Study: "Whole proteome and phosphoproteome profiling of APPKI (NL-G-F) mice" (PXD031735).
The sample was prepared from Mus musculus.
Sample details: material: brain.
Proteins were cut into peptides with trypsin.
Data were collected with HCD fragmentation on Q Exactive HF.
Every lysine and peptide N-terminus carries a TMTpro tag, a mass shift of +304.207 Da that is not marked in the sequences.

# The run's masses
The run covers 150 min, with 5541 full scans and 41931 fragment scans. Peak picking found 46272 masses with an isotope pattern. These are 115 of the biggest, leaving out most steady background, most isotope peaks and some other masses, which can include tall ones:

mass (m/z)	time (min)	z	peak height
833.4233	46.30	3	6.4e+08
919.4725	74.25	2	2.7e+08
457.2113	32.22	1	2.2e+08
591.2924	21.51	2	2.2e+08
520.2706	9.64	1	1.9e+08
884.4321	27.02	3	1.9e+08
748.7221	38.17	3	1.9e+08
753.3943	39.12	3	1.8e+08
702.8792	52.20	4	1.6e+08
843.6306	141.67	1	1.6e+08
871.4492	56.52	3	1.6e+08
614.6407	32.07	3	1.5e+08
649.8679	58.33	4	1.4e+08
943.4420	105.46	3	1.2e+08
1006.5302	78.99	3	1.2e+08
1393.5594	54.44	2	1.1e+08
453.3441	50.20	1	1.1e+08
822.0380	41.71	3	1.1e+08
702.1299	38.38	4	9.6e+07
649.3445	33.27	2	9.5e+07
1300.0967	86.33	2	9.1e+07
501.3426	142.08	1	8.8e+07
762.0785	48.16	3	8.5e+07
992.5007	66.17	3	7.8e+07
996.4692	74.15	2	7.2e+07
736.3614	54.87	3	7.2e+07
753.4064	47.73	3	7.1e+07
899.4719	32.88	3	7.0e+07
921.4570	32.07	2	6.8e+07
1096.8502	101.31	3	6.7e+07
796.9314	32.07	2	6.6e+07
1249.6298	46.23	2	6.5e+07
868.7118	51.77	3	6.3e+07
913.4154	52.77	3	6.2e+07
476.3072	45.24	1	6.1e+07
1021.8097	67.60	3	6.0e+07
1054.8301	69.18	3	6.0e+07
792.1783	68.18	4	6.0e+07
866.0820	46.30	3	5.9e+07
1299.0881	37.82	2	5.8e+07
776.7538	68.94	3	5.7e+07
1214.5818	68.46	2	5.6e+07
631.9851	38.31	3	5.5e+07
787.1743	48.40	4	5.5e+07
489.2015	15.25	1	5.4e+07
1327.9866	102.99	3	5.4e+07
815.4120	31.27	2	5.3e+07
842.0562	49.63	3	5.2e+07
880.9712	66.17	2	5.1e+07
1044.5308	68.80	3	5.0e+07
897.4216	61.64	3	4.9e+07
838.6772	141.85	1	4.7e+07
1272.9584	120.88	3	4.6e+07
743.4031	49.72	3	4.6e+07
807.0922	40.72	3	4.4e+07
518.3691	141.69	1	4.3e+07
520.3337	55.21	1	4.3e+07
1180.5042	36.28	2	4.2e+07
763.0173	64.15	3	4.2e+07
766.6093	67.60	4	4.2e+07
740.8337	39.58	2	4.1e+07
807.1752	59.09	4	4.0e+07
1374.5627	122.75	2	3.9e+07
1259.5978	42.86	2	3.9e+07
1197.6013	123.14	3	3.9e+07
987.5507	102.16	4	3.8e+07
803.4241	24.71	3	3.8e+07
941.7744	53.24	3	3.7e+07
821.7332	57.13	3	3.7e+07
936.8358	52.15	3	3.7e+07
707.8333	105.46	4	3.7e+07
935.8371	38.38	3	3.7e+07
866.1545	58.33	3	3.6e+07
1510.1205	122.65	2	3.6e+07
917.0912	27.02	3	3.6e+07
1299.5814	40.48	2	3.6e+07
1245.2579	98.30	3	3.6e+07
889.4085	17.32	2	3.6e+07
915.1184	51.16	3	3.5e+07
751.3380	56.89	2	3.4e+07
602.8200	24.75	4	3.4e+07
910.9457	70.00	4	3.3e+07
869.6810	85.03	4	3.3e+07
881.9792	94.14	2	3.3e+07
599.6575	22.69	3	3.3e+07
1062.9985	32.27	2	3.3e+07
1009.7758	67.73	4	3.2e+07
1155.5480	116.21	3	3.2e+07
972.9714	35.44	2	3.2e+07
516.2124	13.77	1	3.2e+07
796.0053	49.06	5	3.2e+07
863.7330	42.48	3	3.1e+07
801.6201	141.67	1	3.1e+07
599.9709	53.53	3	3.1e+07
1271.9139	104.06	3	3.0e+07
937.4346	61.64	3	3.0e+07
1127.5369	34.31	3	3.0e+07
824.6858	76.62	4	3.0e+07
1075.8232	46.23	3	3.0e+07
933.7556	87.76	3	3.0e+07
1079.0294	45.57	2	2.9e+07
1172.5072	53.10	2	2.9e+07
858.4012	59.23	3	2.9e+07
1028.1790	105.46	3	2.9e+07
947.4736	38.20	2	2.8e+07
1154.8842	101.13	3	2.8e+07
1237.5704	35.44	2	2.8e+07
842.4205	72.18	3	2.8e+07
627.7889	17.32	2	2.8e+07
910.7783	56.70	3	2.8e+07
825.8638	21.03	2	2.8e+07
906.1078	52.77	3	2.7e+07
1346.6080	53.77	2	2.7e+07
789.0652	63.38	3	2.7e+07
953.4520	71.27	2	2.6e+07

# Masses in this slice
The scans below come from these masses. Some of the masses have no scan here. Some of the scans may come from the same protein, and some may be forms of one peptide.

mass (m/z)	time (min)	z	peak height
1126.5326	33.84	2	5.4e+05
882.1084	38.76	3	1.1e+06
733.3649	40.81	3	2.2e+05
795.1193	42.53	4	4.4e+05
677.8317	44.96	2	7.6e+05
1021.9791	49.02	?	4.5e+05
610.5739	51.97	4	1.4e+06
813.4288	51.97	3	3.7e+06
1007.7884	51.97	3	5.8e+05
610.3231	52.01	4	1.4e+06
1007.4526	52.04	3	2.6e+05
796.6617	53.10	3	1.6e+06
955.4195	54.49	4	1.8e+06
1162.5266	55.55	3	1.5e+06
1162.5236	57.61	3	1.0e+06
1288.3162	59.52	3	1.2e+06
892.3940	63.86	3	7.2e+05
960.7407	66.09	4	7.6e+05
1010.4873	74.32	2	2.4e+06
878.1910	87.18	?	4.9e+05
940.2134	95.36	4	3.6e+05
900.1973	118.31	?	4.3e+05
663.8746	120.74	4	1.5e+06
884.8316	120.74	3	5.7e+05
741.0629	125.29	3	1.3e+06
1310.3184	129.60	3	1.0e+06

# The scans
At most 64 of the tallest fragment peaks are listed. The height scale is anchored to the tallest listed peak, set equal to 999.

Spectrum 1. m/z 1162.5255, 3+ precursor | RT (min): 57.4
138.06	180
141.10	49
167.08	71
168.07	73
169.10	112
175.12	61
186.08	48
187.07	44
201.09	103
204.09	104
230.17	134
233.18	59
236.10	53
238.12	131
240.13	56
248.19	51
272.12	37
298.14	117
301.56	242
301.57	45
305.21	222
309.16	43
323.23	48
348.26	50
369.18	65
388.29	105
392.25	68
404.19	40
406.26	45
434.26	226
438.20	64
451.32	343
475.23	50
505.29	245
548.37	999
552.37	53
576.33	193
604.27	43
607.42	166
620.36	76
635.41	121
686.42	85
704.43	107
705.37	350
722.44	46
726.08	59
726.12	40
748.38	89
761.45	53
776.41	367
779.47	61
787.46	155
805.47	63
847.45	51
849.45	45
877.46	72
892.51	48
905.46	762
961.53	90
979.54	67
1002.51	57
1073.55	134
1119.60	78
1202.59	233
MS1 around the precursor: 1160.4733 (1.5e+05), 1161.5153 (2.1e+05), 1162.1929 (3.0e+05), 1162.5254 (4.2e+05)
Fragment annotation: 141.10 int(PA-CO) | 169.10 int(PA) | 187.07 int(EG) | 201.09 int(AE) | 240.13 int(PAA) | 272.12 int(AAE) | 298.14 int(AEP) | 305.21 intact tag | 369.18 int(AEPA) | 406.26 a1 | 434.26 b1 | 451.32 y1 | 505.29 b2 | 548.37 y2 | 576.33 b3 | 635.41 y3 | 704.43 y4-H2O | 705.37 b4 | 722.44 y4 | 776.41 b5 | 805.47 y5-H3PO4 | 877.46 a6 | 892.51 y6-H3PO4 | 905.46 b6 | 979.54 y7-H3PO4 | 1002.51 b7 | 1073.55 b8 | 1202.59 b9
Peptide: EAAEAEPAEPSS[Phospho]PAAEAEGASASST[Phospho]SSPK via the M+1 peak (confidence 0.30) or EAAEAEPAEPSSPAAEAEGAS[Phospho]ASST[Phospho]SSPK via the M+1 peak (confidence 0.15) or EAAEAEPAEPSS[Phospho]PAAEAEGASASSTS[Phospho]SPK via the M+1 peak (confidence 0.10) or EAAEAEPAEPSS[Phospho]PAAEAEGASASS[Phospho]TSSPK via the M+1 peak (confidence 0.10)
Protein: Myristoylated alanine-rich C-kinase substrate (Marcks, P26645), if the peptide is right

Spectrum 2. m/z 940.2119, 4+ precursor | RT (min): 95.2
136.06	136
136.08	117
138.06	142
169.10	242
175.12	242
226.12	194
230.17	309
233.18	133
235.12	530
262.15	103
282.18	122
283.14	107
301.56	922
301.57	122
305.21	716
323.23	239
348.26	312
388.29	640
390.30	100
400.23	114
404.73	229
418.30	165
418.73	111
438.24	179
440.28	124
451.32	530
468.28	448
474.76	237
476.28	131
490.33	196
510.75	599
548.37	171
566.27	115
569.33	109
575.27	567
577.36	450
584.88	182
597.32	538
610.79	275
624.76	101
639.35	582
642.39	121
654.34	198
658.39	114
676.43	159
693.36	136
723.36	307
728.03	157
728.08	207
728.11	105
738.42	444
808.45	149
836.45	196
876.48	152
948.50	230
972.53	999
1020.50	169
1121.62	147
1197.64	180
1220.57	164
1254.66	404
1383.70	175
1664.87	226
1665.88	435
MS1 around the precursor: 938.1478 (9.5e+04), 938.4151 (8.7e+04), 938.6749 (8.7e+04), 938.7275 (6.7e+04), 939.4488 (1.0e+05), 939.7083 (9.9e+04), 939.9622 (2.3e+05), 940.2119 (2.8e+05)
Fragment annotation: 136.08 imm. Y | 175.12 y1 | 262.15 y2 | 282.18 int(PAI) | 283.14 int(GPQ) | 305.21 intact tag | 438.24 y7²⁺ | 440.28 a1 | 468.28 b1 | 476.28 y4 | 569.33 a2 | 577.36 int(SGK) | 597.32 b2 | 639.35 y5 | 654.34 b3 | 676.43 int(VSGK) | 723.36 b4-H3PO4 | 738.42 y6 | 836.45 b5-H3PO4 | 972.53 y8 | 1197.64 y10 | 1254.66 y11 | 1383.70 y12 | 1664.87 y15 | 1665.88 y15 iso1
Peptide: YEGS[Phospho]IS[Phospho]DEAVSGKPAIEGPQPHVYTISR via the M+2 peak (confidence 0.55) or YEGS[Phospho]ISDEAVS[Phospho]GKPAIEGPQPHVYTISR via the M+2 peak (confidence 0.40)
Protein: NMDA receptor synaptonuclear signaling and neuronal migration factor (Nsmf, Q99NF2)

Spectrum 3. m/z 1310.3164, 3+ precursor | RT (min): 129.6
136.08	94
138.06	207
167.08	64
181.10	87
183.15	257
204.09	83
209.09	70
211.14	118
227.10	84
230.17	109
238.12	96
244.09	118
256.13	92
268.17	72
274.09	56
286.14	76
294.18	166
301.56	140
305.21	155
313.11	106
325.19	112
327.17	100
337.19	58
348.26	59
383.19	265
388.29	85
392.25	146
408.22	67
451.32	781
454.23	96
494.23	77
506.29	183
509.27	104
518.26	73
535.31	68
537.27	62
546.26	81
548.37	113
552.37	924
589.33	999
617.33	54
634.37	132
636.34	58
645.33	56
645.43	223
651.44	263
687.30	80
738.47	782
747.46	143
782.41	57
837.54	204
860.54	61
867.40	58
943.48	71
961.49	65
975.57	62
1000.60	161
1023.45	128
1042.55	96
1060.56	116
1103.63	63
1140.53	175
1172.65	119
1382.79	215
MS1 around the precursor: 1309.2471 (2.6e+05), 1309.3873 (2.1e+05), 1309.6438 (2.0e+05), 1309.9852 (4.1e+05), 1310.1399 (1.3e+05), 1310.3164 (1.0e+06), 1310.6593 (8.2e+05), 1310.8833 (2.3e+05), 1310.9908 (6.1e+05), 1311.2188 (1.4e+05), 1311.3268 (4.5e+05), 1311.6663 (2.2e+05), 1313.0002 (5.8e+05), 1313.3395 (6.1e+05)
Fragment annotation: 136.08 imm. Y | 183.15 int(PL-CO) | 211.14 int(PL) | 268.17 int(PLG) | 286.14 int(PTS) | 305.21 intact tag | 383.19 int(PLGD) | 392.25 b1 | 451.32 y1 | 506.29 b2 | 546.26 int(PLGDY) | 552.37 y2 | 589.33 b3-H3PO4 | 645.33 int(PLGDYV) | 651.44 y3 | 687.30 b3 | 738.47 y4 | 837.54 y5 | 867.40 b5-H2O | 961.49 b7-H3PO4 | 1000.60 y6 | 1060.56 b8-H3PO4 | 1140.53 b8-H2O | 1172.65 y8 | 1382.79 y10
Peptide: SNT[Phospho]PTSSVPS[Phospho]AAVTPLN[Deamidated]ESLQPLGDYVSVTK (confidence 0.45) or SNT[Phospho]PTSSVPSAAVT[Phospho]PLNESLQPLGDYVSVTK via the M+1 peak (confidence 0.20) or SNT[Phospho]PTSSVPS[Phospho]AAVTPLNESLQ[Deamidated]PLGDYVSVTK (confidence 0.10) or SNT[Phospho]PTSSVPS[Phospho]AAVTPLNESLQPLGDYVSVTK via the M+1 peak (confidence 0.05)
Protein: C-Jun-amino-terminal kinase-interacting protein 3 (Mapk8ip3, Q9ESN9)

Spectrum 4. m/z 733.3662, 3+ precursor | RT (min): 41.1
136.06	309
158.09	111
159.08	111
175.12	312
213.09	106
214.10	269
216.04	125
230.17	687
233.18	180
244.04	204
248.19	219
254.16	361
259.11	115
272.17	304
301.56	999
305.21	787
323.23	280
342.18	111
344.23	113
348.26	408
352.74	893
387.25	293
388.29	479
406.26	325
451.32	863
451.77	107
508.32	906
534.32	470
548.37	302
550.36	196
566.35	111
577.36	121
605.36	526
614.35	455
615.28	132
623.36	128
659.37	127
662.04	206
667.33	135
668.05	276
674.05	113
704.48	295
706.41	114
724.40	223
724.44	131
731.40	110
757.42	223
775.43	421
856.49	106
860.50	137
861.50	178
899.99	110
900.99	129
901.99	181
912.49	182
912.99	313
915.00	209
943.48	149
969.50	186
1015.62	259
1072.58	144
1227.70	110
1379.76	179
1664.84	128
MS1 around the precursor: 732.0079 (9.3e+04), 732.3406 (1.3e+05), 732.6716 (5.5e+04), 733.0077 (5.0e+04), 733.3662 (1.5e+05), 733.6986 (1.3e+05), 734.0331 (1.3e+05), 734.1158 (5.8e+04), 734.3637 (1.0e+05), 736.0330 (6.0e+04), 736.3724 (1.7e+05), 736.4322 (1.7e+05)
Fragment annotation: 305.21 intact tag | 344.23 y3-NH3²⁺ | 352.74 y3²⁺ | 387.25 y4-H3PO4²⁺ | 406.26 b1 | 451.32 y1 | 451.77 y5-H3PO4²⁺ | 508.32 y6-H3PO4²⁺ | 534.32 b2 | 577.36 a3 | 605.36 b3 | 614.35 y8-H3PO4²⁺ | 704.48 y3 | 706.41 b4 | 775.43 b5-H3PO4 | 1015.62 y6-H3PO4 | 1227.70 y8-H3PO4
Peptide: TQATS[Phospho]PDLES[Phospho]PRK (confidence 0.98)
Protein: [F-actin]-monooxygenase MICAL2 (Mical2, Q8BML1)

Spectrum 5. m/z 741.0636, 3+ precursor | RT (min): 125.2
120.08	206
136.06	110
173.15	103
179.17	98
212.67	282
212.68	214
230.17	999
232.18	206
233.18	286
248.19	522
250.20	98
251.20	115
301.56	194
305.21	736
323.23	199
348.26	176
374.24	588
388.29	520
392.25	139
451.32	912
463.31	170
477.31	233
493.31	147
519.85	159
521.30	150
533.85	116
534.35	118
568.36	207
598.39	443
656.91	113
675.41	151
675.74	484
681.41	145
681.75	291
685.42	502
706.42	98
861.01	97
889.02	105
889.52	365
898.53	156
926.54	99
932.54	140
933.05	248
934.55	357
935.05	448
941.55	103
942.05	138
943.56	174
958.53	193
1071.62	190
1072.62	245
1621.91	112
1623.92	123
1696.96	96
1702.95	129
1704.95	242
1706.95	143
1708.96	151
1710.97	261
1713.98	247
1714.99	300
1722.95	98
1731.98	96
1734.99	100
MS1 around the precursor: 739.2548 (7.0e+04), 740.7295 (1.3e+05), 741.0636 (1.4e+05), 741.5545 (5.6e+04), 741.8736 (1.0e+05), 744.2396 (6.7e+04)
Fragment annotation: 120.08 imm. F | 305.21 intact tag | 451.32 y1 | 477.31 b3-H3PO4²⁺ | 521.30 b2-H3PO4 | 533.85 b4-H3PO4²⁺ | 534.35 b4-H3PO4²⁺ iso1 | 598.39 y2 | 685.42 y3 | 889.52 y5 | 958.53 y6-H3PO4 | 1071.62 y7-H3PO4 | 1072.62 y7-H3PO4 iso1
Peptide: S[Phospho]FKLS[Phospho]GFSFK via the M+1 peak (confidence 0.99)
Protein: Myristoylated alanine-rich C-kinase substrate (Marcks, P26645)

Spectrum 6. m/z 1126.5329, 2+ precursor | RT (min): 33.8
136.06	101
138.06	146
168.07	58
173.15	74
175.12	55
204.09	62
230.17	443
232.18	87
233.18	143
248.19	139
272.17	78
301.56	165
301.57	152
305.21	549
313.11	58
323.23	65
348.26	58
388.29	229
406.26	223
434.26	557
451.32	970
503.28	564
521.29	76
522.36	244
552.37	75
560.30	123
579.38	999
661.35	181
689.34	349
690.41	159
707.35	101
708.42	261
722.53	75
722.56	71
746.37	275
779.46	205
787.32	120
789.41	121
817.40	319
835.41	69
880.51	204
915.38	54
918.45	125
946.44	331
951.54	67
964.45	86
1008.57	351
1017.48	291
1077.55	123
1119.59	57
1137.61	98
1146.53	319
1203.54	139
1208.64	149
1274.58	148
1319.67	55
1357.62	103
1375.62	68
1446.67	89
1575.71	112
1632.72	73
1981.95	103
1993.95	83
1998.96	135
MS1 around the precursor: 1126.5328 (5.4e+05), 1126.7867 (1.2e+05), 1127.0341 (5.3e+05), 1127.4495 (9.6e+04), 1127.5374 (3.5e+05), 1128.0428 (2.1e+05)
Fragment annotation: 305.21 intact tag | 406.26 a1 | 434.26 b1 | 451.32 y1 | 503.28 b2-H3PO4 | 522.36 y2 | 560.30 b3-H3PO4 | 579.38 y3 | 689.34 b4-H3PO4 | 690.41 y4-H2O | 708.42 y4 | 746.37 b5-H3PO4 | 779.46 y5 | 787.32 b4 | 817.40 b6-H3PO4 | 880.51 y6 | 915.38 b6 | 946.44 b7-H3PO4 | 951.54 y7 | 1008.57 y8 | 1017.48 b8-H3PO4 | 1077.55 parent-H3PO4²⁺ | 1119.59 y9-H2O | 1137.61 y9 | 1146.53 b9-H3PO4 | 1203.54 b10-H3PO4 | 1208.64 y10 | 1274.58 b11-H3PO4 | 1319.67 y11-H2O | 1375.62 b12-H3PO4 | 1446.67 b13-H3PO4 | 1575.71 b14-H3PO4 | 1632.72 b15-H3PO4
Peptide: ES[Phospho]GEGAEAEGATAEGAK (confidence 0.99)
Protein: Myristoylated alanine-rich C-kinase substrate (Marcks, P26645)

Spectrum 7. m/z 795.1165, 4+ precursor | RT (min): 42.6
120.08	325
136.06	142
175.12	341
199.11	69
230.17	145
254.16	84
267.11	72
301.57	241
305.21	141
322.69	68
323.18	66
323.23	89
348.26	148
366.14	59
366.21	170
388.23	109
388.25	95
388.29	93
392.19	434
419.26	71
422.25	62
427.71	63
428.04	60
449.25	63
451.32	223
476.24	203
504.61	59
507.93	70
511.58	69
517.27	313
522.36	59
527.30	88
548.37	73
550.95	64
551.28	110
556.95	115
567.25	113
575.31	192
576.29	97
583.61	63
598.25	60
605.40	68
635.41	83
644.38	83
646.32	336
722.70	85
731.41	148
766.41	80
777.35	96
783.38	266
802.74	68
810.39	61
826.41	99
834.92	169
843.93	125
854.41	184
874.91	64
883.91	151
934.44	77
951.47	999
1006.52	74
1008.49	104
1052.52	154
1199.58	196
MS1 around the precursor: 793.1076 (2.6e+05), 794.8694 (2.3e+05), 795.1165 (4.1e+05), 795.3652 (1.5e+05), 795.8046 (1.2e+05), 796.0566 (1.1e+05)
Fragment annotation: 120.08 imm. F | 175.12 y1 | 199.11 int(PT) | 254.16 int(PR) | 267.11 int(HE) | 305.21 intact tag | 322.69 b3-H3PO4²⁺ | 366.21 b4-H3PO4²⁺ | 388.23 y3 | 392.19 y6²⁺ | 427.71 y7²⁺ | 476.24 y8²⁺ | 517.27 y4 | 576.29 b7-H3PO4²⁺ | 644.38 b3-H3PO4 | 646.32 y5 | 731.41 b4-H3PO4 | 783.38 y6 | 854.41 y7 | 883.91 b13-H3PO4²⁺ | 934.44 y8-NH3 | 951.47 y8 | 1052.52 y9 | 1199.58 y10
Peptide: RNS[Phospho]SPRS[Phospho]PTNSSEIFTPAHEENVR via the M+1 peak (confidence 0.50) or RNSS[Phospho]PRS[Phospho]PTNSSEIFTPAHEENVR via the M+1 peak (confidence 0.40)
Protein: Mapk-regulated corepressor-interacting protein 1 (Mcrip1, Q3UGS4)

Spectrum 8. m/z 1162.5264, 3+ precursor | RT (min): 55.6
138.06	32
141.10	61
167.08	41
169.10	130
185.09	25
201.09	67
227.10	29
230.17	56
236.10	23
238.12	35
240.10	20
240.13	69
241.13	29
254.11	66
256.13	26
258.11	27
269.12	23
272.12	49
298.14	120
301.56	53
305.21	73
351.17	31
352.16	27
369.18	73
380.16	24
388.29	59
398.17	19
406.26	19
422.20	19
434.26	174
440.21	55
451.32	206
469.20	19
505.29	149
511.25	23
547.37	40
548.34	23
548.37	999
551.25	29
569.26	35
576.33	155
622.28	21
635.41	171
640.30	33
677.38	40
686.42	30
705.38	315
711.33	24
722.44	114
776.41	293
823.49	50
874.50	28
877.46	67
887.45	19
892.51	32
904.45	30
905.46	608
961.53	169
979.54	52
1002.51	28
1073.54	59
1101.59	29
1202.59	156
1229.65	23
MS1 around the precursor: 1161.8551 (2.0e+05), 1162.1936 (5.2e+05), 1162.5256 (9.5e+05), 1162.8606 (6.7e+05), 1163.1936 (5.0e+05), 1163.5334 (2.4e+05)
Fragment annotation: 141.10 int(PA-CO) | 167.08 int(PS-H2O) | 169.10 int(PA) | 185.09 int(PS) | 201.09 int(AE) | 227.10 int(EP) | 240.10 int(AEG-H2O) | 240.13 int(PAA) | 254.11 int(AAE-H2O) | 258.11 int(AEG) | 272.12 int(AAE) | 298.14 int(AEP) | 305.21 intact tag | 369.18 int(AEPA) | 406.26 a1 | 434.26 b1 | 440.21 int(PAAEA) | 451.32 y1 | 505.29 b2 | 548.34 a3 | 548.37 y2 | 569.26 int(PAAEAE) | 576.33 b3 | 635.41 y3 | 677.38 a4 | 705.38 b4 | 722.44 y4 | 776.41 b5 | 823.49 y5 | 877.46 a6 | 887.45 b6-H2O | 892.51 y6-H3PO4 | 905.46 b6 | 979.54 y7-H3PO4 | 1002.51 b7 | 1073.54 b8 | 1202.59 b9
Peptide: EAAEAEPAEPSS[Phospho]PAAEAEGASASS[Phospho]TSSPK via the M+1 peak (confidence 0.45) or EAAEAEPAEPSS[Phospho]PAAEAEGASAS[Phospho]STSSPK via the M+1 peak (confidence 0.15) or EAAEAEPAEPSSPAAEAEGAS[Phospho]ASS[Phospho]TSSPK via the M+1 peak (confidence 0.15) or EAAEAEPAEPS[Phospho]SPAAEAEGASASS[Phospho]TSSPK via the M+1 peak (confidence 0.10)
Protein: Myristoylated alanine-rich C-kinase substrate (Marcks, P26645)

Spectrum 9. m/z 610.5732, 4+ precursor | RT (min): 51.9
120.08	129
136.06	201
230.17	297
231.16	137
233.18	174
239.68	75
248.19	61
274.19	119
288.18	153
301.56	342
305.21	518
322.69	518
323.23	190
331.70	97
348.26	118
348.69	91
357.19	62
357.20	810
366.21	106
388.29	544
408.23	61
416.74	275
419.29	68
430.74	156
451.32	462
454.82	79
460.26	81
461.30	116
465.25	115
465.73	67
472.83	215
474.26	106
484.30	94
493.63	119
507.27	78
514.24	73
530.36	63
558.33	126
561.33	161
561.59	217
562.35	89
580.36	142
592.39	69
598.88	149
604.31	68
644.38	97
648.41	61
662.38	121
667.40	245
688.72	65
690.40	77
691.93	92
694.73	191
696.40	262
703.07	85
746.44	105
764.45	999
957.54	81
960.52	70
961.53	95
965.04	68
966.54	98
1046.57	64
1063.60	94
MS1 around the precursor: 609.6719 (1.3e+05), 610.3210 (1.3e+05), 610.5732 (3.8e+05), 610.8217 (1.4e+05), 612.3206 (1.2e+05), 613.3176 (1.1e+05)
Fragment annotation: 120.08 imm. F | 231.16 b1²⁺ | 288.18 b2²⁺ | 305.21 intact tag | 322.69 b3-H3PO4²⁺ | 366.21 b4-H3PO4²⁺ | 451.32 y1 | 558.33 b2-NH3 | 562.35 y2-H2O | 580.36 y2 | 598.88 y5²⁺ | 644.38 b3-H3PO4 | 648.41 y6²⁺ | 667.40 y3 | 746.44 y4-H2O | 764.45 y4
Peptide: RNS[Phospho]SFS[Phospho]VKPSEK via the M+1 peak (confidence 0.50) or RNSS[Phospho]FS[Phospho]VKPSEK via the M+1 peak (confidence 0.25) or RNS[Phospho]S[Phospho]FSVKPSEK via the M+1 peak (confidence 0.20)
Protein: DENN domain containing 4A (Dennd4a, E9Q8V6)

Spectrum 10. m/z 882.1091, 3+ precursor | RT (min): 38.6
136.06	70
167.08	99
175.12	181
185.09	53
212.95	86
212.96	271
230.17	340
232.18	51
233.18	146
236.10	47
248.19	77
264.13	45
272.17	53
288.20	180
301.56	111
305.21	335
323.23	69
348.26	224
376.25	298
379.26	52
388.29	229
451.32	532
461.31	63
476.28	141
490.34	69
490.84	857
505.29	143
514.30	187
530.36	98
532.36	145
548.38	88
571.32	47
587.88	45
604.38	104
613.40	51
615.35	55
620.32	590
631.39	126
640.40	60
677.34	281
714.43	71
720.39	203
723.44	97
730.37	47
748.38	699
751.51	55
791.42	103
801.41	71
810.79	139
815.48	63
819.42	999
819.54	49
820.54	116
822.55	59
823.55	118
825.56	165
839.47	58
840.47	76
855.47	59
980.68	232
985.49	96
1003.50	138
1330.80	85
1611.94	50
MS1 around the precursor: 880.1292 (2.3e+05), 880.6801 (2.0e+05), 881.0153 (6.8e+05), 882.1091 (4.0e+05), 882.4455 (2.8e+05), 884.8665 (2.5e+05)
Fragment annotation: 167.08 int(PS-H2O) | 185.09 int(PS) | 305.21 intact tag | 348.26 a1 | 376.25 b1 | 451.32 y1 | 490.84 y3²⁺ | 505.29 b2 | 530.36 int(PK) | 532.36 y4-H3PO4²⁺ | 620.32 b3 | 640.40 y6-H3PO4²⁺ | 677.34 b4 | 720.39 a5 | 730.37 b5-H2O | 748.38 b5 | 791.42 a6 | 801.41 b6-H2O | 819.42 b6 | 980.68 y3 | 985.49 b8-H2O | 1003.50 b8
Peptide: AEDGAAPSPS[Phospho]SET[Phospho]PKK (confidence 0.80) or AEDGAAPS[Phospho]PSSET[Phospho]PKK (confidence 0.10) or AEDGAAPSPSS[Phospho]ET[Phospho]PKK (confidence 0.05)
Protein: Myristoylated alanine-rich C-kinase substrate (Marcks, P26645)

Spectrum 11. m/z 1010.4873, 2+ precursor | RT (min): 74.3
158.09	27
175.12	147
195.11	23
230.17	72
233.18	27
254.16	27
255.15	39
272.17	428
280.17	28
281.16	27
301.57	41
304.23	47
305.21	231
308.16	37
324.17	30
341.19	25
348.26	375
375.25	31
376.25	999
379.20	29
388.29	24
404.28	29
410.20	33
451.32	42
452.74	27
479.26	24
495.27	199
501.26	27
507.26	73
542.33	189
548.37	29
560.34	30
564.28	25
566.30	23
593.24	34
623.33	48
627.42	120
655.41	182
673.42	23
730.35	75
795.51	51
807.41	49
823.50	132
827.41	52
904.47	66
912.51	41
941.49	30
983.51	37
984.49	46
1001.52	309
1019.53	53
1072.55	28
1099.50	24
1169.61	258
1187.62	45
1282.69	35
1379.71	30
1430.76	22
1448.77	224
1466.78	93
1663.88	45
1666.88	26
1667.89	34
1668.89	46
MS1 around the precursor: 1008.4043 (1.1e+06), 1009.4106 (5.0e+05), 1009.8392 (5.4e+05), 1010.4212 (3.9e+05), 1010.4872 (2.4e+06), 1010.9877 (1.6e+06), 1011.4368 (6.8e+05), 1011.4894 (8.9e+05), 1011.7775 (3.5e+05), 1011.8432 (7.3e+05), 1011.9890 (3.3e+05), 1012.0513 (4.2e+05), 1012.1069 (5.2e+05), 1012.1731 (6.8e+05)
Fragment annotation: 158.09 y1-NH3 | 175.12 y1 | 195.11 int(PP) | 254.16 y2-H2O | 255.15 y2-NH3 | 272.17 y2 | 305.21 intact tag | 341.19 y3-H3PO4 | 348.26 a1 | 376.25 b1 | 379.20 int(PPPS) | 410.20 int(PPSGA) | 452.74 y10-H3PO4²⁺ | 495.27 y5-H3PO4 | 501.26 y11-H3PO4²⁺ | 507.26 int(PPPSGA) | 542.33 b3-H3PO4 | 566.30 y6-H3PO4 | 593.24 y5 | 623.33 y7-H3PO4 | 655.41 b4-H3PO4 | 807.41 y9-H3PO4 | 823.50 b6-H3PO4 | 904.47 y10-H3PO4 | 1001.52 y11-H3PO4 | 1072.55 y12-H3PO4 | 1099.50 y11 | 1169.61 y13-H3PO4 | 1282.69 y14-H3PO4
Peptide: APS[Phospho]LPAPPPSGAPGS[Phospho]PR (confidence 0.99)
Protein: Ankyrin repeat domain 34A (Ankrd34a, B2RW11)

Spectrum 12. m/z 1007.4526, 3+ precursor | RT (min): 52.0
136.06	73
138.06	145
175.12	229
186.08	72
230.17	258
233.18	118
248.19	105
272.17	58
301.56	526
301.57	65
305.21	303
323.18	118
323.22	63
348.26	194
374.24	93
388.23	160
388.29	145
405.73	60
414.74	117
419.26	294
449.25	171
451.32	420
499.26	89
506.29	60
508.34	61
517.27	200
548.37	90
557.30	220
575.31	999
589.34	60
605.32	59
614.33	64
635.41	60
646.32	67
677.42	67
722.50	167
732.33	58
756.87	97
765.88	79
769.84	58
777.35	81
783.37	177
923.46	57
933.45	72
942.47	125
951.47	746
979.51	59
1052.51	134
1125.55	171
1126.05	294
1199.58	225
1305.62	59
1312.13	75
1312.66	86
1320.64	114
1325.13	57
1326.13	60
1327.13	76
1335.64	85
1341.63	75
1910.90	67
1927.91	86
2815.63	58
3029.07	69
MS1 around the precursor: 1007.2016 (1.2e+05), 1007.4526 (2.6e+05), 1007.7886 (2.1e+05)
Fragment annotation: 175.12 y1 | 305.21 intact tag | 388.23 y3 | 414.74 b5-H3PO4²⁺ | 419.26 b1 | 499.26 y4-H2O | 506.29 b2 | 517.27 y4 | 557.30 b8-H3PO4²⁺ | 575.31 b3-H3PO4 | 614.33 b9-H3PO4²⁺ | 646.32 y5 | 783.37 y6 | 933.45 y8-H2O | 951.47 y8 | 1052.51 y9 | 1125.55 y20-H3PO4²⁺ | 1126.05 y20-H3PO4²⁺ iso1 | 1199.58 y10 | 1312.66 y11
Peptide: NSS[Phospho]PRSPTNSS[Phospho]EIFTPAHEENVR (confidence 0.50) or NSS[Phospho]PRSPTNS[Phospho]SEIFTPAHEENVR (confidence 0.25) or NSS[Phospho]PRS[Phospho]PTNSSEIFTPAHEENVR (confidence 0.20)
Protein: Mapk-regulated corepressor-interacting protein 1 (Mcrip1, Q3UGS4)

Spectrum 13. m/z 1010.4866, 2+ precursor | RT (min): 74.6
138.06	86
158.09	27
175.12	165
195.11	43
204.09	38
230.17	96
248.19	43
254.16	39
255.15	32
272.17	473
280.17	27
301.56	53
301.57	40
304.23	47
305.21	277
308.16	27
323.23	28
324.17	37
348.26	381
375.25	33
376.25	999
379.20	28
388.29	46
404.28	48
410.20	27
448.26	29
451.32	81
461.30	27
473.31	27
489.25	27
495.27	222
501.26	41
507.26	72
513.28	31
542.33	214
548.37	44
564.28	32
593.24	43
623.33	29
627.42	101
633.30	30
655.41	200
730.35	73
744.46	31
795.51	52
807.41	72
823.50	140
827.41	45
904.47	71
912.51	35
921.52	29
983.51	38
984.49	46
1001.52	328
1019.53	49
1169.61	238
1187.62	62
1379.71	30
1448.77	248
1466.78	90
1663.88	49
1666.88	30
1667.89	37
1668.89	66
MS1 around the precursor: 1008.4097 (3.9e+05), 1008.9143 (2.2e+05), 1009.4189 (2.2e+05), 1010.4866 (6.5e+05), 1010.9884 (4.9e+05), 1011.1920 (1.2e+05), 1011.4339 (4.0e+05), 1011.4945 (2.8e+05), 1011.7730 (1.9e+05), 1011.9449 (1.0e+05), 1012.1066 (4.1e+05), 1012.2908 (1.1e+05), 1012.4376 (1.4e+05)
The same precursor as scan 11 and at about the same time. Shared peaks include scan 11's b1, y1, y2 and y5.
Fragment annotation: 158.09 y1-NH3 | 175.12 y1 | 195.11 int(PP) | 254.16 y2-H2O | 255.15 y2-NH3 | 272.17 y2 | 305.21 intact tag | 348.26 a1 | 376.25 b1 | 379.20 int(PPPS) | 410.20 int(PPSGA) | 473.31 b2 | 495.27 y5-H3PO4 | 501.26 y11-H3PO4²⁺ | 507.26 int(PPPSGA) | 542.33 b3-H3PO4 | 593.24 y5 | 623.33 y7-H3PO4 | 655.41 b4-H3PO4 | 807.41 y9-H3PO4 | 823.50 b6-H3PO4 | 904.47 y10-H3PO4 | 1001.52 y11-H3PO4 | 1169.61 y13-H3PO4
Peptide: APS[Phospho]LPAPPPSGAPGS[Phospho]PR (confidence 0.99)
Protein: Ankyrin repeat domain 34A (Ankrd34a, B2RW11)

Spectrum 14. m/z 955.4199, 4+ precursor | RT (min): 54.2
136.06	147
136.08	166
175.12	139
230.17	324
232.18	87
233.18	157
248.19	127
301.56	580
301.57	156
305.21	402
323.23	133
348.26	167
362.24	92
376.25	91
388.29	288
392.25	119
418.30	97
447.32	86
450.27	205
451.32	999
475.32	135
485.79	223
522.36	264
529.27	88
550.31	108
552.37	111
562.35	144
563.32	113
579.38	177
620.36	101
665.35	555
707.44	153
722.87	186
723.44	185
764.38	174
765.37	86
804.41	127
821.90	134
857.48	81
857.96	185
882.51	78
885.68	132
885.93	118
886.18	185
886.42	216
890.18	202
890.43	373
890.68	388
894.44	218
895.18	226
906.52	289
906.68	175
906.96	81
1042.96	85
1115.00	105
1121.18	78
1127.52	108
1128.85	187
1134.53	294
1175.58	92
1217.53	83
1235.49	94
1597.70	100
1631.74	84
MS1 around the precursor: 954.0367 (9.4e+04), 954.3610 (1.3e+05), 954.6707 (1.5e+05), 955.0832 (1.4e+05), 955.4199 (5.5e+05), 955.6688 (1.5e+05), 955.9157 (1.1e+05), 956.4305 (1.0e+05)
Fragment annotation: 136.08 imm. Y | 305.21 intact tag | 362.24 b1 | 447.32 a2 | 451.32 y1 | 475.32 b2 | 485.79 y5²⁺ | 522.36 y2 | 550.31 y6²⁺ | 665.35 y8²⁺ | 722.87 y9²⁺ | 764.38 y10-H3PO4²⁺ | 821.90 y11-H3PO4²⁺ | 886.42 y12-H3PO4²⁺
Peptide: GLM[Oxidation]AGGRPEGQY[Phospho]SEDEDT[Phospho]DTEEYREAK via the M+1 peak (confidence 0.45) or GLM[Oxidation]AGGRPEGQYS[Phospho]EDEDT[Phospho]DTEEYREAK via the M+1 peak (confidence 0.45)
Protein: Chaperone Ric-8A (Ric8a, Q3TIR3)

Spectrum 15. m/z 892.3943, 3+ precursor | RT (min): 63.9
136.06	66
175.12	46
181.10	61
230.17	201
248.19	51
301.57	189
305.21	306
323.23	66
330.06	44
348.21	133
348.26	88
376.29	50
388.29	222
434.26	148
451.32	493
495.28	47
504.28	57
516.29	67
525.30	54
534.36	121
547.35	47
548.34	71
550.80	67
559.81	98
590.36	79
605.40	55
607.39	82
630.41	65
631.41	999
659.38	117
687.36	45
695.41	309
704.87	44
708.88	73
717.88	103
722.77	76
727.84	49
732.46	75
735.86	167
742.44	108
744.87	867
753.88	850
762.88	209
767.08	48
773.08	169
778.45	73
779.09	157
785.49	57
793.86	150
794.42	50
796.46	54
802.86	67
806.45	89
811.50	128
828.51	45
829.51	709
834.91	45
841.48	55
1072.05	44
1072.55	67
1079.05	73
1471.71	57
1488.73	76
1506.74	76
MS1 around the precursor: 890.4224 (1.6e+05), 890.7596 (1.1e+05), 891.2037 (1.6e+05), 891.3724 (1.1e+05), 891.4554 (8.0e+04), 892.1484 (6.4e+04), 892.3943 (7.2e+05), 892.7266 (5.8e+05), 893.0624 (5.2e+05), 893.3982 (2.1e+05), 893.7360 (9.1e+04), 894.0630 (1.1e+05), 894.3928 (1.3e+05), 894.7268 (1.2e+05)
Fragment annotation: 305.21 intact tag | 348.21 y3²⁺ | 434.26 b1 | 451.32 y1 | 525.30 b6-H3PO4²⁺ | 534.36 y2-CH4SO | 590.36 b2 | 631.41 y3-CH4SO | 659.38 b3-H2O | 695.41 y3 | 778.45 y4-H3PO4 | 802.86 b10-H3PO4²⁺ | 806.45 b4-H2O
Peptide: ERSFS[Phospho]RSWS[Phospho]DPT[Phospho]PM[Oxidation]K (confidence 0.30) or ERS[Phospho]FSRSWS[Phospho]DPT[Phospho]PM[Oxidation]K (confidence 0.25) or ERS[Phospho]FSRS[Phospho]WSDPT[Phospho]PM[Oxidation]K (confidence 0.15) or ERSFS[Phospho]RS[Phospho]WSDPT[Phospho]PM[Oxidation]K (confidence 0.15)
Protein: NMDA receptor synaptonuclear signaling and neuronal migration factor (Nsmf, Q99NF2)

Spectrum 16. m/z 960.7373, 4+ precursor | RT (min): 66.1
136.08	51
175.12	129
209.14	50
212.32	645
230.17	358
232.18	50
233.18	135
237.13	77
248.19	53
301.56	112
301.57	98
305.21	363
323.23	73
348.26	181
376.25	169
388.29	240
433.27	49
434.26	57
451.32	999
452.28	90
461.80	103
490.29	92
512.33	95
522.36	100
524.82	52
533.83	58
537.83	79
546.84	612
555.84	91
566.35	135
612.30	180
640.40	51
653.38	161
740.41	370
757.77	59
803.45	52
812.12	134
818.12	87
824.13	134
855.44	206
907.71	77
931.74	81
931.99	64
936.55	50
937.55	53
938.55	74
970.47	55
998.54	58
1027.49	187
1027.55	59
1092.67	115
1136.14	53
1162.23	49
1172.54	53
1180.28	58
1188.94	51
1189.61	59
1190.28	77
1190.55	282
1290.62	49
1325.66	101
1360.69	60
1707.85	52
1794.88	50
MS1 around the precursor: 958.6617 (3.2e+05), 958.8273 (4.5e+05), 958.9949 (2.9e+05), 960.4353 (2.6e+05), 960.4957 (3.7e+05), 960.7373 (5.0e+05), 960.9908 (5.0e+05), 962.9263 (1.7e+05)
Fragment annotation: 136.08 imm. Y | 209.14 int(HV-CO) | 237.13 int(HV) | 305.21 intact tag | 348.26 a1 | 376.25 b1 | 451.32 y1 | 461.80 b3²⁺ | 490.29 b2 | 512.33 b4²⁺ | 546.84 b5-H3PO4²⁺ | 566.35 y2 | 653.38 y3 | 740.41 y4 | 855.44 y5 | 970.47 y6 | 1027.49 y7 | 1092.67 b5-H3PO4 | 1172.54 y8-H2O | 1190.55 y8
Peptide: ANKTS[Phospho]PTSGEGTRPGGIIHVYGDDSSDK via the M+1 peak (confidence 0.65) or ANKTSPTS[Phospho]GEGTRPGGIIHVYGDDSSDK via the M+1 peak (confidence 0.10) or ANKTSPT[Phospho]SGEGTRPGGIIHVYGDDSSDK via the M+1 peak (confidence 0.05) or ANKTSPTSGEGT[Phospho]RPGGIIHVYGDDSSDK via the M+1 peak (confidence 0.05)
Protein: C-Jun-amino-terminal kinase-interacting protein 3 (Mapk8ip3, Q9ESN9)

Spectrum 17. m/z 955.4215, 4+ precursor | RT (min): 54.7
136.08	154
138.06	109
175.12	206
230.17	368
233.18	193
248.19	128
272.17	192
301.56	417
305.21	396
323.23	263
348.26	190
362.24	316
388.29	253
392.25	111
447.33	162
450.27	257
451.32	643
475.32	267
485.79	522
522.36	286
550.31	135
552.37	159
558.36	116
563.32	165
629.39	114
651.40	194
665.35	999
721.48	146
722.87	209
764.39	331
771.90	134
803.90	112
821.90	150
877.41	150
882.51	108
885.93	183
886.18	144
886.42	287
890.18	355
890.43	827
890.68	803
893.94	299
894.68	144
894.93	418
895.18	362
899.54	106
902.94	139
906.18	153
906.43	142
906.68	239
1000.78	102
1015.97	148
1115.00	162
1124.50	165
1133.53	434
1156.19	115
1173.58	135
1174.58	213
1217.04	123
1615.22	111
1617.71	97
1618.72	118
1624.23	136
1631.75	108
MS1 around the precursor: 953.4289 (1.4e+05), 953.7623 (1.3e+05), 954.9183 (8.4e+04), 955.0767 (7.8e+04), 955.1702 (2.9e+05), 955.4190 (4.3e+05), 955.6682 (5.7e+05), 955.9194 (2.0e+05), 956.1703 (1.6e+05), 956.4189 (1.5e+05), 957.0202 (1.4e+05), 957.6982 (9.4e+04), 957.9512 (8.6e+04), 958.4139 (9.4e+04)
Fragment annotation: 136.08 imm. Y | 305.21 intact tag | 362.24 b1 | 447.33 a2 | 451.32 y1 | 475.32 b2 | 485.79 y5²⁺ | 522.36 y2 | 550.31 y6²⁺ | 558.36 b3-CH4SO | 629.39 b4-CH4SO | 651.40 y3 | 665.35 y8²⁺ | 722.87 y9²⁺ | 764.39 y10-H3PO4²⁺ | 803.90 b13-H3PO4²⁺ | 821.90 y11-H3PO4²⁺ | 886.42 y12-H3PO4²⁺ | 899.54 b7-CH4SO
Peptide: GLM[Oxidation]AGGRPEGQYS[Phospho]EDEDT[Phospho]DTEEYREAK via the M+1 peak (confidence 0.85) or GLM[Oxidation]AGGRPEGQY[Phospho]SEDEDT[Phospho]DTEEYREAK via the M+1 peak (confidence 0.10)
Protein: Chaperone Ric-8A (Ric8a, Q3TIR3)

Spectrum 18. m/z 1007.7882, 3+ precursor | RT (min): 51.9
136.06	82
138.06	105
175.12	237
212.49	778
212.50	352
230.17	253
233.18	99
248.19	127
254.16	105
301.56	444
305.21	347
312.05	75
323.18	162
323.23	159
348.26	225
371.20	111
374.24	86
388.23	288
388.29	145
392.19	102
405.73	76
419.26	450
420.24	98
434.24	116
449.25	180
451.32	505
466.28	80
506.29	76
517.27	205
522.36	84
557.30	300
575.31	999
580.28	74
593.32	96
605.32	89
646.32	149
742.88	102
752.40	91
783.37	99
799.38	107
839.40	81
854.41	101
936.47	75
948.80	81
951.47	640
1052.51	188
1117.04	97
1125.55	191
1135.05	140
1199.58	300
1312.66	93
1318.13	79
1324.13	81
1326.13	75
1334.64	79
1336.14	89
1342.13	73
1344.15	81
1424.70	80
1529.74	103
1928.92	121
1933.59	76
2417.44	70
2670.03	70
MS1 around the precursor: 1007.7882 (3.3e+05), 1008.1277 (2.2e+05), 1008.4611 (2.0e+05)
Fragment annotation: 175.12 y1 | 254.16 int(PR) | 305.21 intact tag | 371.20 y3-NH3 | 388.23 y3 | 392.19 y6²⁺ | 419.26 b1 | 506.29 b2 | 517.27 y4 | 557.30 b8-H3PO4²⁺ | 575.31 b3-H3PO4 | 646.32 y5 | 783.37 y6 | 854.41 y7 | 951.47 y8 | 1052.51 y9 | 1125.55 y20-H3PO4²⁺ | 1199.58 y10 | 1312.66 y11
Peptide: NSS[Phospho]PRSPTNSS[Phospho]EIFTPAHEENVR via the M+1 peak (confidence 0.35) or NSS[Phospho]PRSPTNS[Phospho]SEIFTPAHEENVR via the M+1 peak (confidence 0.20) or NSSPRS[Phospho]PTNSS[Phospho]EIFTPAHEENVR via the M+1 peak (confidence 0.15) or NSSPRS[Phospho]PTNS[Phospho]SEIFTPAHEENVR via the M+1 peak (confidence 0.10)
Protein: Mapk-regulated corepressor-interacting protein 1 (Mcrip1, Q3UGS4), if the peptide is right

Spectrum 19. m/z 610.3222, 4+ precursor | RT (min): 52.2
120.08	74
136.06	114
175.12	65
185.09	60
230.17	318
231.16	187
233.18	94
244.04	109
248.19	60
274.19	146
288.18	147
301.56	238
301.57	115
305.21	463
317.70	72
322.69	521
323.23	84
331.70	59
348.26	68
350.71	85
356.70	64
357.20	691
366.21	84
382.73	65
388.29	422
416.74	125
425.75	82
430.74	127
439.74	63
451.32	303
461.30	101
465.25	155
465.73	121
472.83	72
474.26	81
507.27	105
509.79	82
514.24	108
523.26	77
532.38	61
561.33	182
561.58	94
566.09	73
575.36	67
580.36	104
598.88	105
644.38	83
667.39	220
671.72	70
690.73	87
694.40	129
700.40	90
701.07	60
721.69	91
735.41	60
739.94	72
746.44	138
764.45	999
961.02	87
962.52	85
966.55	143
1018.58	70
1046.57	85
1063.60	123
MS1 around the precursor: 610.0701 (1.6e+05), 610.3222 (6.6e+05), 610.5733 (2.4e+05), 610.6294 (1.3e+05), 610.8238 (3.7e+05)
Fragment annotation: 120.08 imm. F | 231.16 b1²⁺ | 288.18 b2²⁺ | 305.21 intact tag | 322.69 b3-H3PO4²⁺ | 366.21 b4-H3PO4²⁺ | 382.73 y4²⁺ | 439.74 b5-H3PO4²⁺ | 451.32 y1 | 575.36 b2 | 580.36 y2 | 598.88 y5²⁺ | 644.38 b3-H3PO4 | 667.39 y3 | 746.44 y4-H2O | 764.45 y4
Peptide: RNS[Phospho]SFS[Phospho]VKPSEK (confidence 0.90) or RNSS[Phospho]FS[Phospho]VKPSEK (confidence 0.10)
Protein: DENN domain containing 4A (Dennd4a, E9Q8V6)

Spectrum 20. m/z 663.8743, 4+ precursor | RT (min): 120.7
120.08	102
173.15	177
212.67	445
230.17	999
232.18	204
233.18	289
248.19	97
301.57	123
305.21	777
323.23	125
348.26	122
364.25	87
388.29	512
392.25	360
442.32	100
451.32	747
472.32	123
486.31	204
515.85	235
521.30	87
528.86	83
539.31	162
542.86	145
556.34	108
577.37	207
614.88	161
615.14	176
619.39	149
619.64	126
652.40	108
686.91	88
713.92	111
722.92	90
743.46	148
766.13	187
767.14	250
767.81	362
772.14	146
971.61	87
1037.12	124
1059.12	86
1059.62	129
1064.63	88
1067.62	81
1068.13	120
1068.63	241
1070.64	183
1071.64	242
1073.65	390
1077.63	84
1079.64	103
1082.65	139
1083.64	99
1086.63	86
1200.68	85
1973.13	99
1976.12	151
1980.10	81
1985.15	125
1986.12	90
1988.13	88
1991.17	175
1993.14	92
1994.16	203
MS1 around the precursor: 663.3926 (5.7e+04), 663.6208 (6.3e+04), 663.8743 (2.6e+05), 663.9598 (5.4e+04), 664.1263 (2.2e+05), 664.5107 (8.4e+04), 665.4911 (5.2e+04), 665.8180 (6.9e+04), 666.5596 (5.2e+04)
Fragment annotation: 120.08 imm. F | 305.21 intact tag | 364.25 a1 | 392.25 b1 | 442.32 y2²⁺ | 451.32 y1 | 486.31 b3²⁺ | 515.85 y3²⁺ | 521.30 b2-H2O | 539.31 b2 | 542.86 b4²⁺ | 577.37 b5-H3PO4²⁺ | 652.40 y6-H3PO4²⁺ | 971.61 b3
Peptide: SFKLS[Phospho]GFS[Phospho]FKK (confidence 0.99)
Protein: Myristoylated alanine-rich C-kinase substrate (Marcks, P26645)

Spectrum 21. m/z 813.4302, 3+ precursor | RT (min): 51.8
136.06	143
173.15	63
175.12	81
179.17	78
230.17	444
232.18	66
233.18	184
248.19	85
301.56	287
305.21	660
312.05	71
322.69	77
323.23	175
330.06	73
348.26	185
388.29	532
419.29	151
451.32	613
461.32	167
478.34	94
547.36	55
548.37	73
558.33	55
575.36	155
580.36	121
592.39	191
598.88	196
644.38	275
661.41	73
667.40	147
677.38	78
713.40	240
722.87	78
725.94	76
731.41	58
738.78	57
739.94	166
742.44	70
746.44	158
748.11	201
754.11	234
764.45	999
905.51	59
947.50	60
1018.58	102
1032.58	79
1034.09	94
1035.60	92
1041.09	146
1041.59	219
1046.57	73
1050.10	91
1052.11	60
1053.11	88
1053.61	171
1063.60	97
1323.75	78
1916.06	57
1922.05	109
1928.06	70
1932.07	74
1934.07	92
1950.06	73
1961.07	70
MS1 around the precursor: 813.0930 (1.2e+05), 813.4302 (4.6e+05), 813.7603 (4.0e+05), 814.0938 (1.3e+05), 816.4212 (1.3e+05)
Same neutral mass as scan 19, at another charge and at about the same time. Shared peaks include scan 19's b2, y1, y2, y3, y4 and y5²⁺.
Fragment annotation: 305.21 intact tag | 322.69 b3-H3PO4²⁺ | 451.32 y1 | 461.32 b1 | 547.36 a2 | 558.33 b2-NH3 | 575.36 b2 | 580.36 y2 | 598.88 y5²⁺ | 644.38 b3-H3PO4 | 667.40 y3 | 731.41 b4-H3PO4 | 746.44 y4-H2O | 764.45 y4
Peptide: RNS[Phospho]SFS[Phospho]VKPSEK (confidence 0.90) or RNS[Phospho]S[Phospho]FSVKPSEK (confidence 0.05)
Protein: DENN domain containing 4A (Dennd4a, E9Q8V6)

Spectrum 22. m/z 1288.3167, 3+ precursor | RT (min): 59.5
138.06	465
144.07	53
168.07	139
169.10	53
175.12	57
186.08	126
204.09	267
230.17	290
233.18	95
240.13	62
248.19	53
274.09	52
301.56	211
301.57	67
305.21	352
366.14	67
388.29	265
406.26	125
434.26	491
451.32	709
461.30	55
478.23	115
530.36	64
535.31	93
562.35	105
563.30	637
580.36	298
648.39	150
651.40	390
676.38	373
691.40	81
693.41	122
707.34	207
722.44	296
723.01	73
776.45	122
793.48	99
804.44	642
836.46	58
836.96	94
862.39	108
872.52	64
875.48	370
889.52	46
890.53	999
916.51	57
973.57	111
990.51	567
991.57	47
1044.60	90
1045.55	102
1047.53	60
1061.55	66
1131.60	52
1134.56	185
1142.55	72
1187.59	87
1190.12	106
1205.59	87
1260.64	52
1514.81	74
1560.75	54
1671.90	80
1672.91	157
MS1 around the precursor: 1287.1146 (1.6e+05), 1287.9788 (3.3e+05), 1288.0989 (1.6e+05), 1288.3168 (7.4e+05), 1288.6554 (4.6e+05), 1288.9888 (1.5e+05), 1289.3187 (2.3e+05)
Fragment annotation: 169.10 int(AP) | 240.13 int(APA) | 305.21 intact tag | 406.26 a1 | 434.26 b1 | 451.32 y1 | 535.31 a2 | 562.35 y2-H2O | 563.30 b2 | 580.36 y2 | 648.39 a3 | 651.40 y3 | 676.38 b3 | 691.40 int(KEE) | 722.44 y4 | 776.45 y5-NH3 | 793.48 y5 | 804.44 b4 | 872.52 y6-H2O | 875.48 b5 | 890.53 y6 | 916.51 int(PAADKE) | 973.57 y7-H2O | 990.51 b6 | 991.57 y7 | 1044.60 y8-H2O | 1047.53 b7 | 1134.56 b8 | 1187.59 b9-H2O | 1205.59 b9 | 1514.81 y14-H3PO4
Peptide: EELQAN[Deamidated]GSAPAADKEEPAS[Phospho]GSAATPAAAEK via the M+1 peak (confidence 0.90)
Protein: Myristoylated alanine-rich C-kinase substrate (Marcks, P26645)

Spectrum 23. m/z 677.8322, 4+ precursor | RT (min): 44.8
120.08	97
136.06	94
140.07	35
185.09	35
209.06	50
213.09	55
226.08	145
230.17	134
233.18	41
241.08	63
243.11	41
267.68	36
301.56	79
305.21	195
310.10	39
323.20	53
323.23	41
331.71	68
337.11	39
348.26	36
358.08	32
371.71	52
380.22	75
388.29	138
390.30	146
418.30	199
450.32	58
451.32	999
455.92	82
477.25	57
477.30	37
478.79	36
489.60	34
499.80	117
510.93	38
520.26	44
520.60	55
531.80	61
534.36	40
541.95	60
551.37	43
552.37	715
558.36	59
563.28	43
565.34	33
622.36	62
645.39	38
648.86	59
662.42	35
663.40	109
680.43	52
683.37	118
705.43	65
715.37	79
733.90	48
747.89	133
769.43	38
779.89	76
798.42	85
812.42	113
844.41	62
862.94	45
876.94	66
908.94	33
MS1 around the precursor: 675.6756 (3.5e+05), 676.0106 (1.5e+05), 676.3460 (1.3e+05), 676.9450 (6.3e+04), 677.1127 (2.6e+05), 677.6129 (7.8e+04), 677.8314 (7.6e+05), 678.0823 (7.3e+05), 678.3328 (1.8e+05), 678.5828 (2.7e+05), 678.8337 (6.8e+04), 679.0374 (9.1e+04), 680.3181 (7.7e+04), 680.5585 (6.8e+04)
Fragment annotation: 120.08 imm. F | 243.11 int(NQ) | 267.68 y2-H2O²⁺ | 305.21 intact tag | 331.71 y3-H2O²⁺ | 390.30 a1 | 418.30 b1 | 451.32 y1 | 531.80 b6²⁺ | 534.36 y2-H2O | 552.37 y2 | 558.36 b3-CH4SO | 565.34 b2 | 622.36 b3 | 662.42 y3-H2O | 663.40 y3-NH3 | 680.43 y3 | 705.43 b4-CH4SO | 715.37 b11-H3PO4²⁺ | 769.43 b4 | 779.89 b12-H3PO4²⁺ | 844.41 b13-H3PO4²⁺ | 908.94 b14-H3PO4²⁺
Peptide: IM[Oxidation]GFHRPGS[Phospho]GSEEENQTK (confidence 0.50) or IM[Oxidation]GFHRPGSGS[Phospho]EEENQTK (confidence 0.45)
Protein: Guided entry of tail-anchored proteins factor CAMLG (Camlg, P49070)

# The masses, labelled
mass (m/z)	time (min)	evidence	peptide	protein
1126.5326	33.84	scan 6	ES[Phospho]GEGAEAEGATAEGAK	Marcks
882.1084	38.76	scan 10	AEDGAAPSPS[Phospho]SET[Phospho]PKK (site uncertain)	Marcks
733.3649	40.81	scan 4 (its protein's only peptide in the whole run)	TQATS[Phospho]PDLES[Phospho]PRK	Mical2 (rests on one peptide)
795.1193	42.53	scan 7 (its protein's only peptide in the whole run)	RNS[Phospho]SPRS[Phospho]PTNSSEIFTPAHEENVR via the M+1 peak (site uncertain)	Mcrip1 (rests on one peptide)
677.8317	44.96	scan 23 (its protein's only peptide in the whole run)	IM[Oxidation]GFHRPGS[Phospho]GSEEENQTK (site uncertain)	Camlg (rests on one peptide)
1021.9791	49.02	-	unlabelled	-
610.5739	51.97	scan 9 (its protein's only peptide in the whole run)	RNS[Phospho]SFS[Phospho]VKPSEK via the M+1 peak (site uncertain)	Dennd4a (rests on one peptide)
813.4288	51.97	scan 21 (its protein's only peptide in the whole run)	RNS[Phospho]SFS[Phospho]VKPSEK (site uncertain)	Dennd4a (rests on one peptide)
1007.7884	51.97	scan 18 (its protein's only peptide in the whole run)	NSS[Phospho]PRSPTNSS[Phospho]EIFTPAHEENVR via the M+1 peak (only a guess)	Mcrip1, if the peptide is right (rests on one peptide)
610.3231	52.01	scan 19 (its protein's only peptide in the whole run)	RNS[Phospho]SFS[Phospho]VKPSEK (site uncertain)	Dennd4a (rests on one peptide)
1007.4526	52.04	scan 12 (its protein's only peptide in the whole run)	NSS[Phospho]PRSPTNSS[Phospho]EIFTPAHEENVR (site uncertain)	Mcrip1 (rests on one peptide)
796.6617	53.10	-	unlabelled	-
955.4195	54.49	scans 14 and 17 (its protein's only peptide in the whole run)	GLM[Oxidation]AGGRPEGQYS[Phospho]EDEDT[Phospho]DTEEYREAK via the M+1 peak (site uncertain)	Ric8a (rests on one peptide)
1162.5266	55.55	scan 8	EAAEAEPAEPSS[Phospho]PAAEAEGASASS[Phospho]TSSPK via the M+1 peak (site uncertain)	Marcks
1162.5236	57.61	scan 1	EAAEAEPAEPSS[Phospho]PAAEAEGASASST[Phospho]SSPK via the M+1 peak (only a guess)	Marcks, if the peptide is right
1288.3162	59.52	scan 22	EELQAN[Deamidated]GSAPAADKEEPAS[Phospho]GSAATPAAAEK via the M+1 peak	Marcks
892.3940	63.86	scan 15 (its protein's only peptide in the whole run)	ERSFS[Phospho]RSWS[Phospho]DPT[Phospho]PM[Oxidation]K (site uncertain)	Nsmf (rests on one peptide)
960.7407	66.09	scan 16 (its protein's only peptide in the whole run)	ANKTS[Phospho]PTSGEGTRPGGIIHVYGDDSSDK via the M+1 peak (site uncertain)	Mapk8ip3 (rests on one peptide)
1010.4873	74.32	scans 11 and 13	APS[Phospho]LPAPPPSGAPGS[Phospho]PR	Ankrd34a
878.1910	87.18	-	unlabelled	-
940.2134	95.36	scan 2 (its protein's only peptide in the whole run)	YEGS[Phospho]IS[Phospho]DEAVSGKPAIEGPQPHVYTISR via the M+2 peak (site uncertain)	Nsmf (rests on one peptide)
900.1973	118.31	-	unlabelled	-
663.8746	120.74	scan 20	SFKLS[Phospho]GFS[Phospho]FKK	Marcks
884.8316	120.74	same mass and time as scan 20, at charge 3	SFKLS[Phospho]GFS[Phospho]FKK	Marcks
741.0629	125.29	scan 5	S[Phospho]FKLS[Phospho]GFSFK via the M+1 peak	Marcks
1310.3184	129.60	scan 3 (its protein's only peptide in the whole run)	SNT[Phospho]PTSSVPS[Phospho]AAVTPLN[Deamidated]ESLQPLGDYVSVTK (modification uncertain)	Mapk8ip3 (rests on one peptide)

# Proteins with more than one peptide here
- Scans 2 and 15: 2 peptides of NMDA receptor synaptonuclear signaling and neuronal migration factor (Nsmf, Q99NF2). These scans cover residues 79-106 and 286-300 of its 532 residues.
- Scans 3 and 16: 2 peptides of C-Jun-amino-terminal kinase-interacting protein 3 (Mapk8ip3, Q9ESN9). These scans cover residues 274-304 and 1188-1215 of its 1337 residues.
- Scans 5, 6, 8, 10, 20 and 22: 6 peptides of Myristoylated alanine-rich C-kinase substrate (Marcks, P26645). These scans cover residues 56-85, 102-146, 156-166 and 170-186 of its 309 residues. Scan 1 may belong here too.
- Scans 7 and 12: 2 peptides of Mapk-regulated corepressor-interacting protein 1 (Mcrip1, Q3UGS4). These scans cover residues 15-38 of its 97 residues. Scan 18 may belong here too.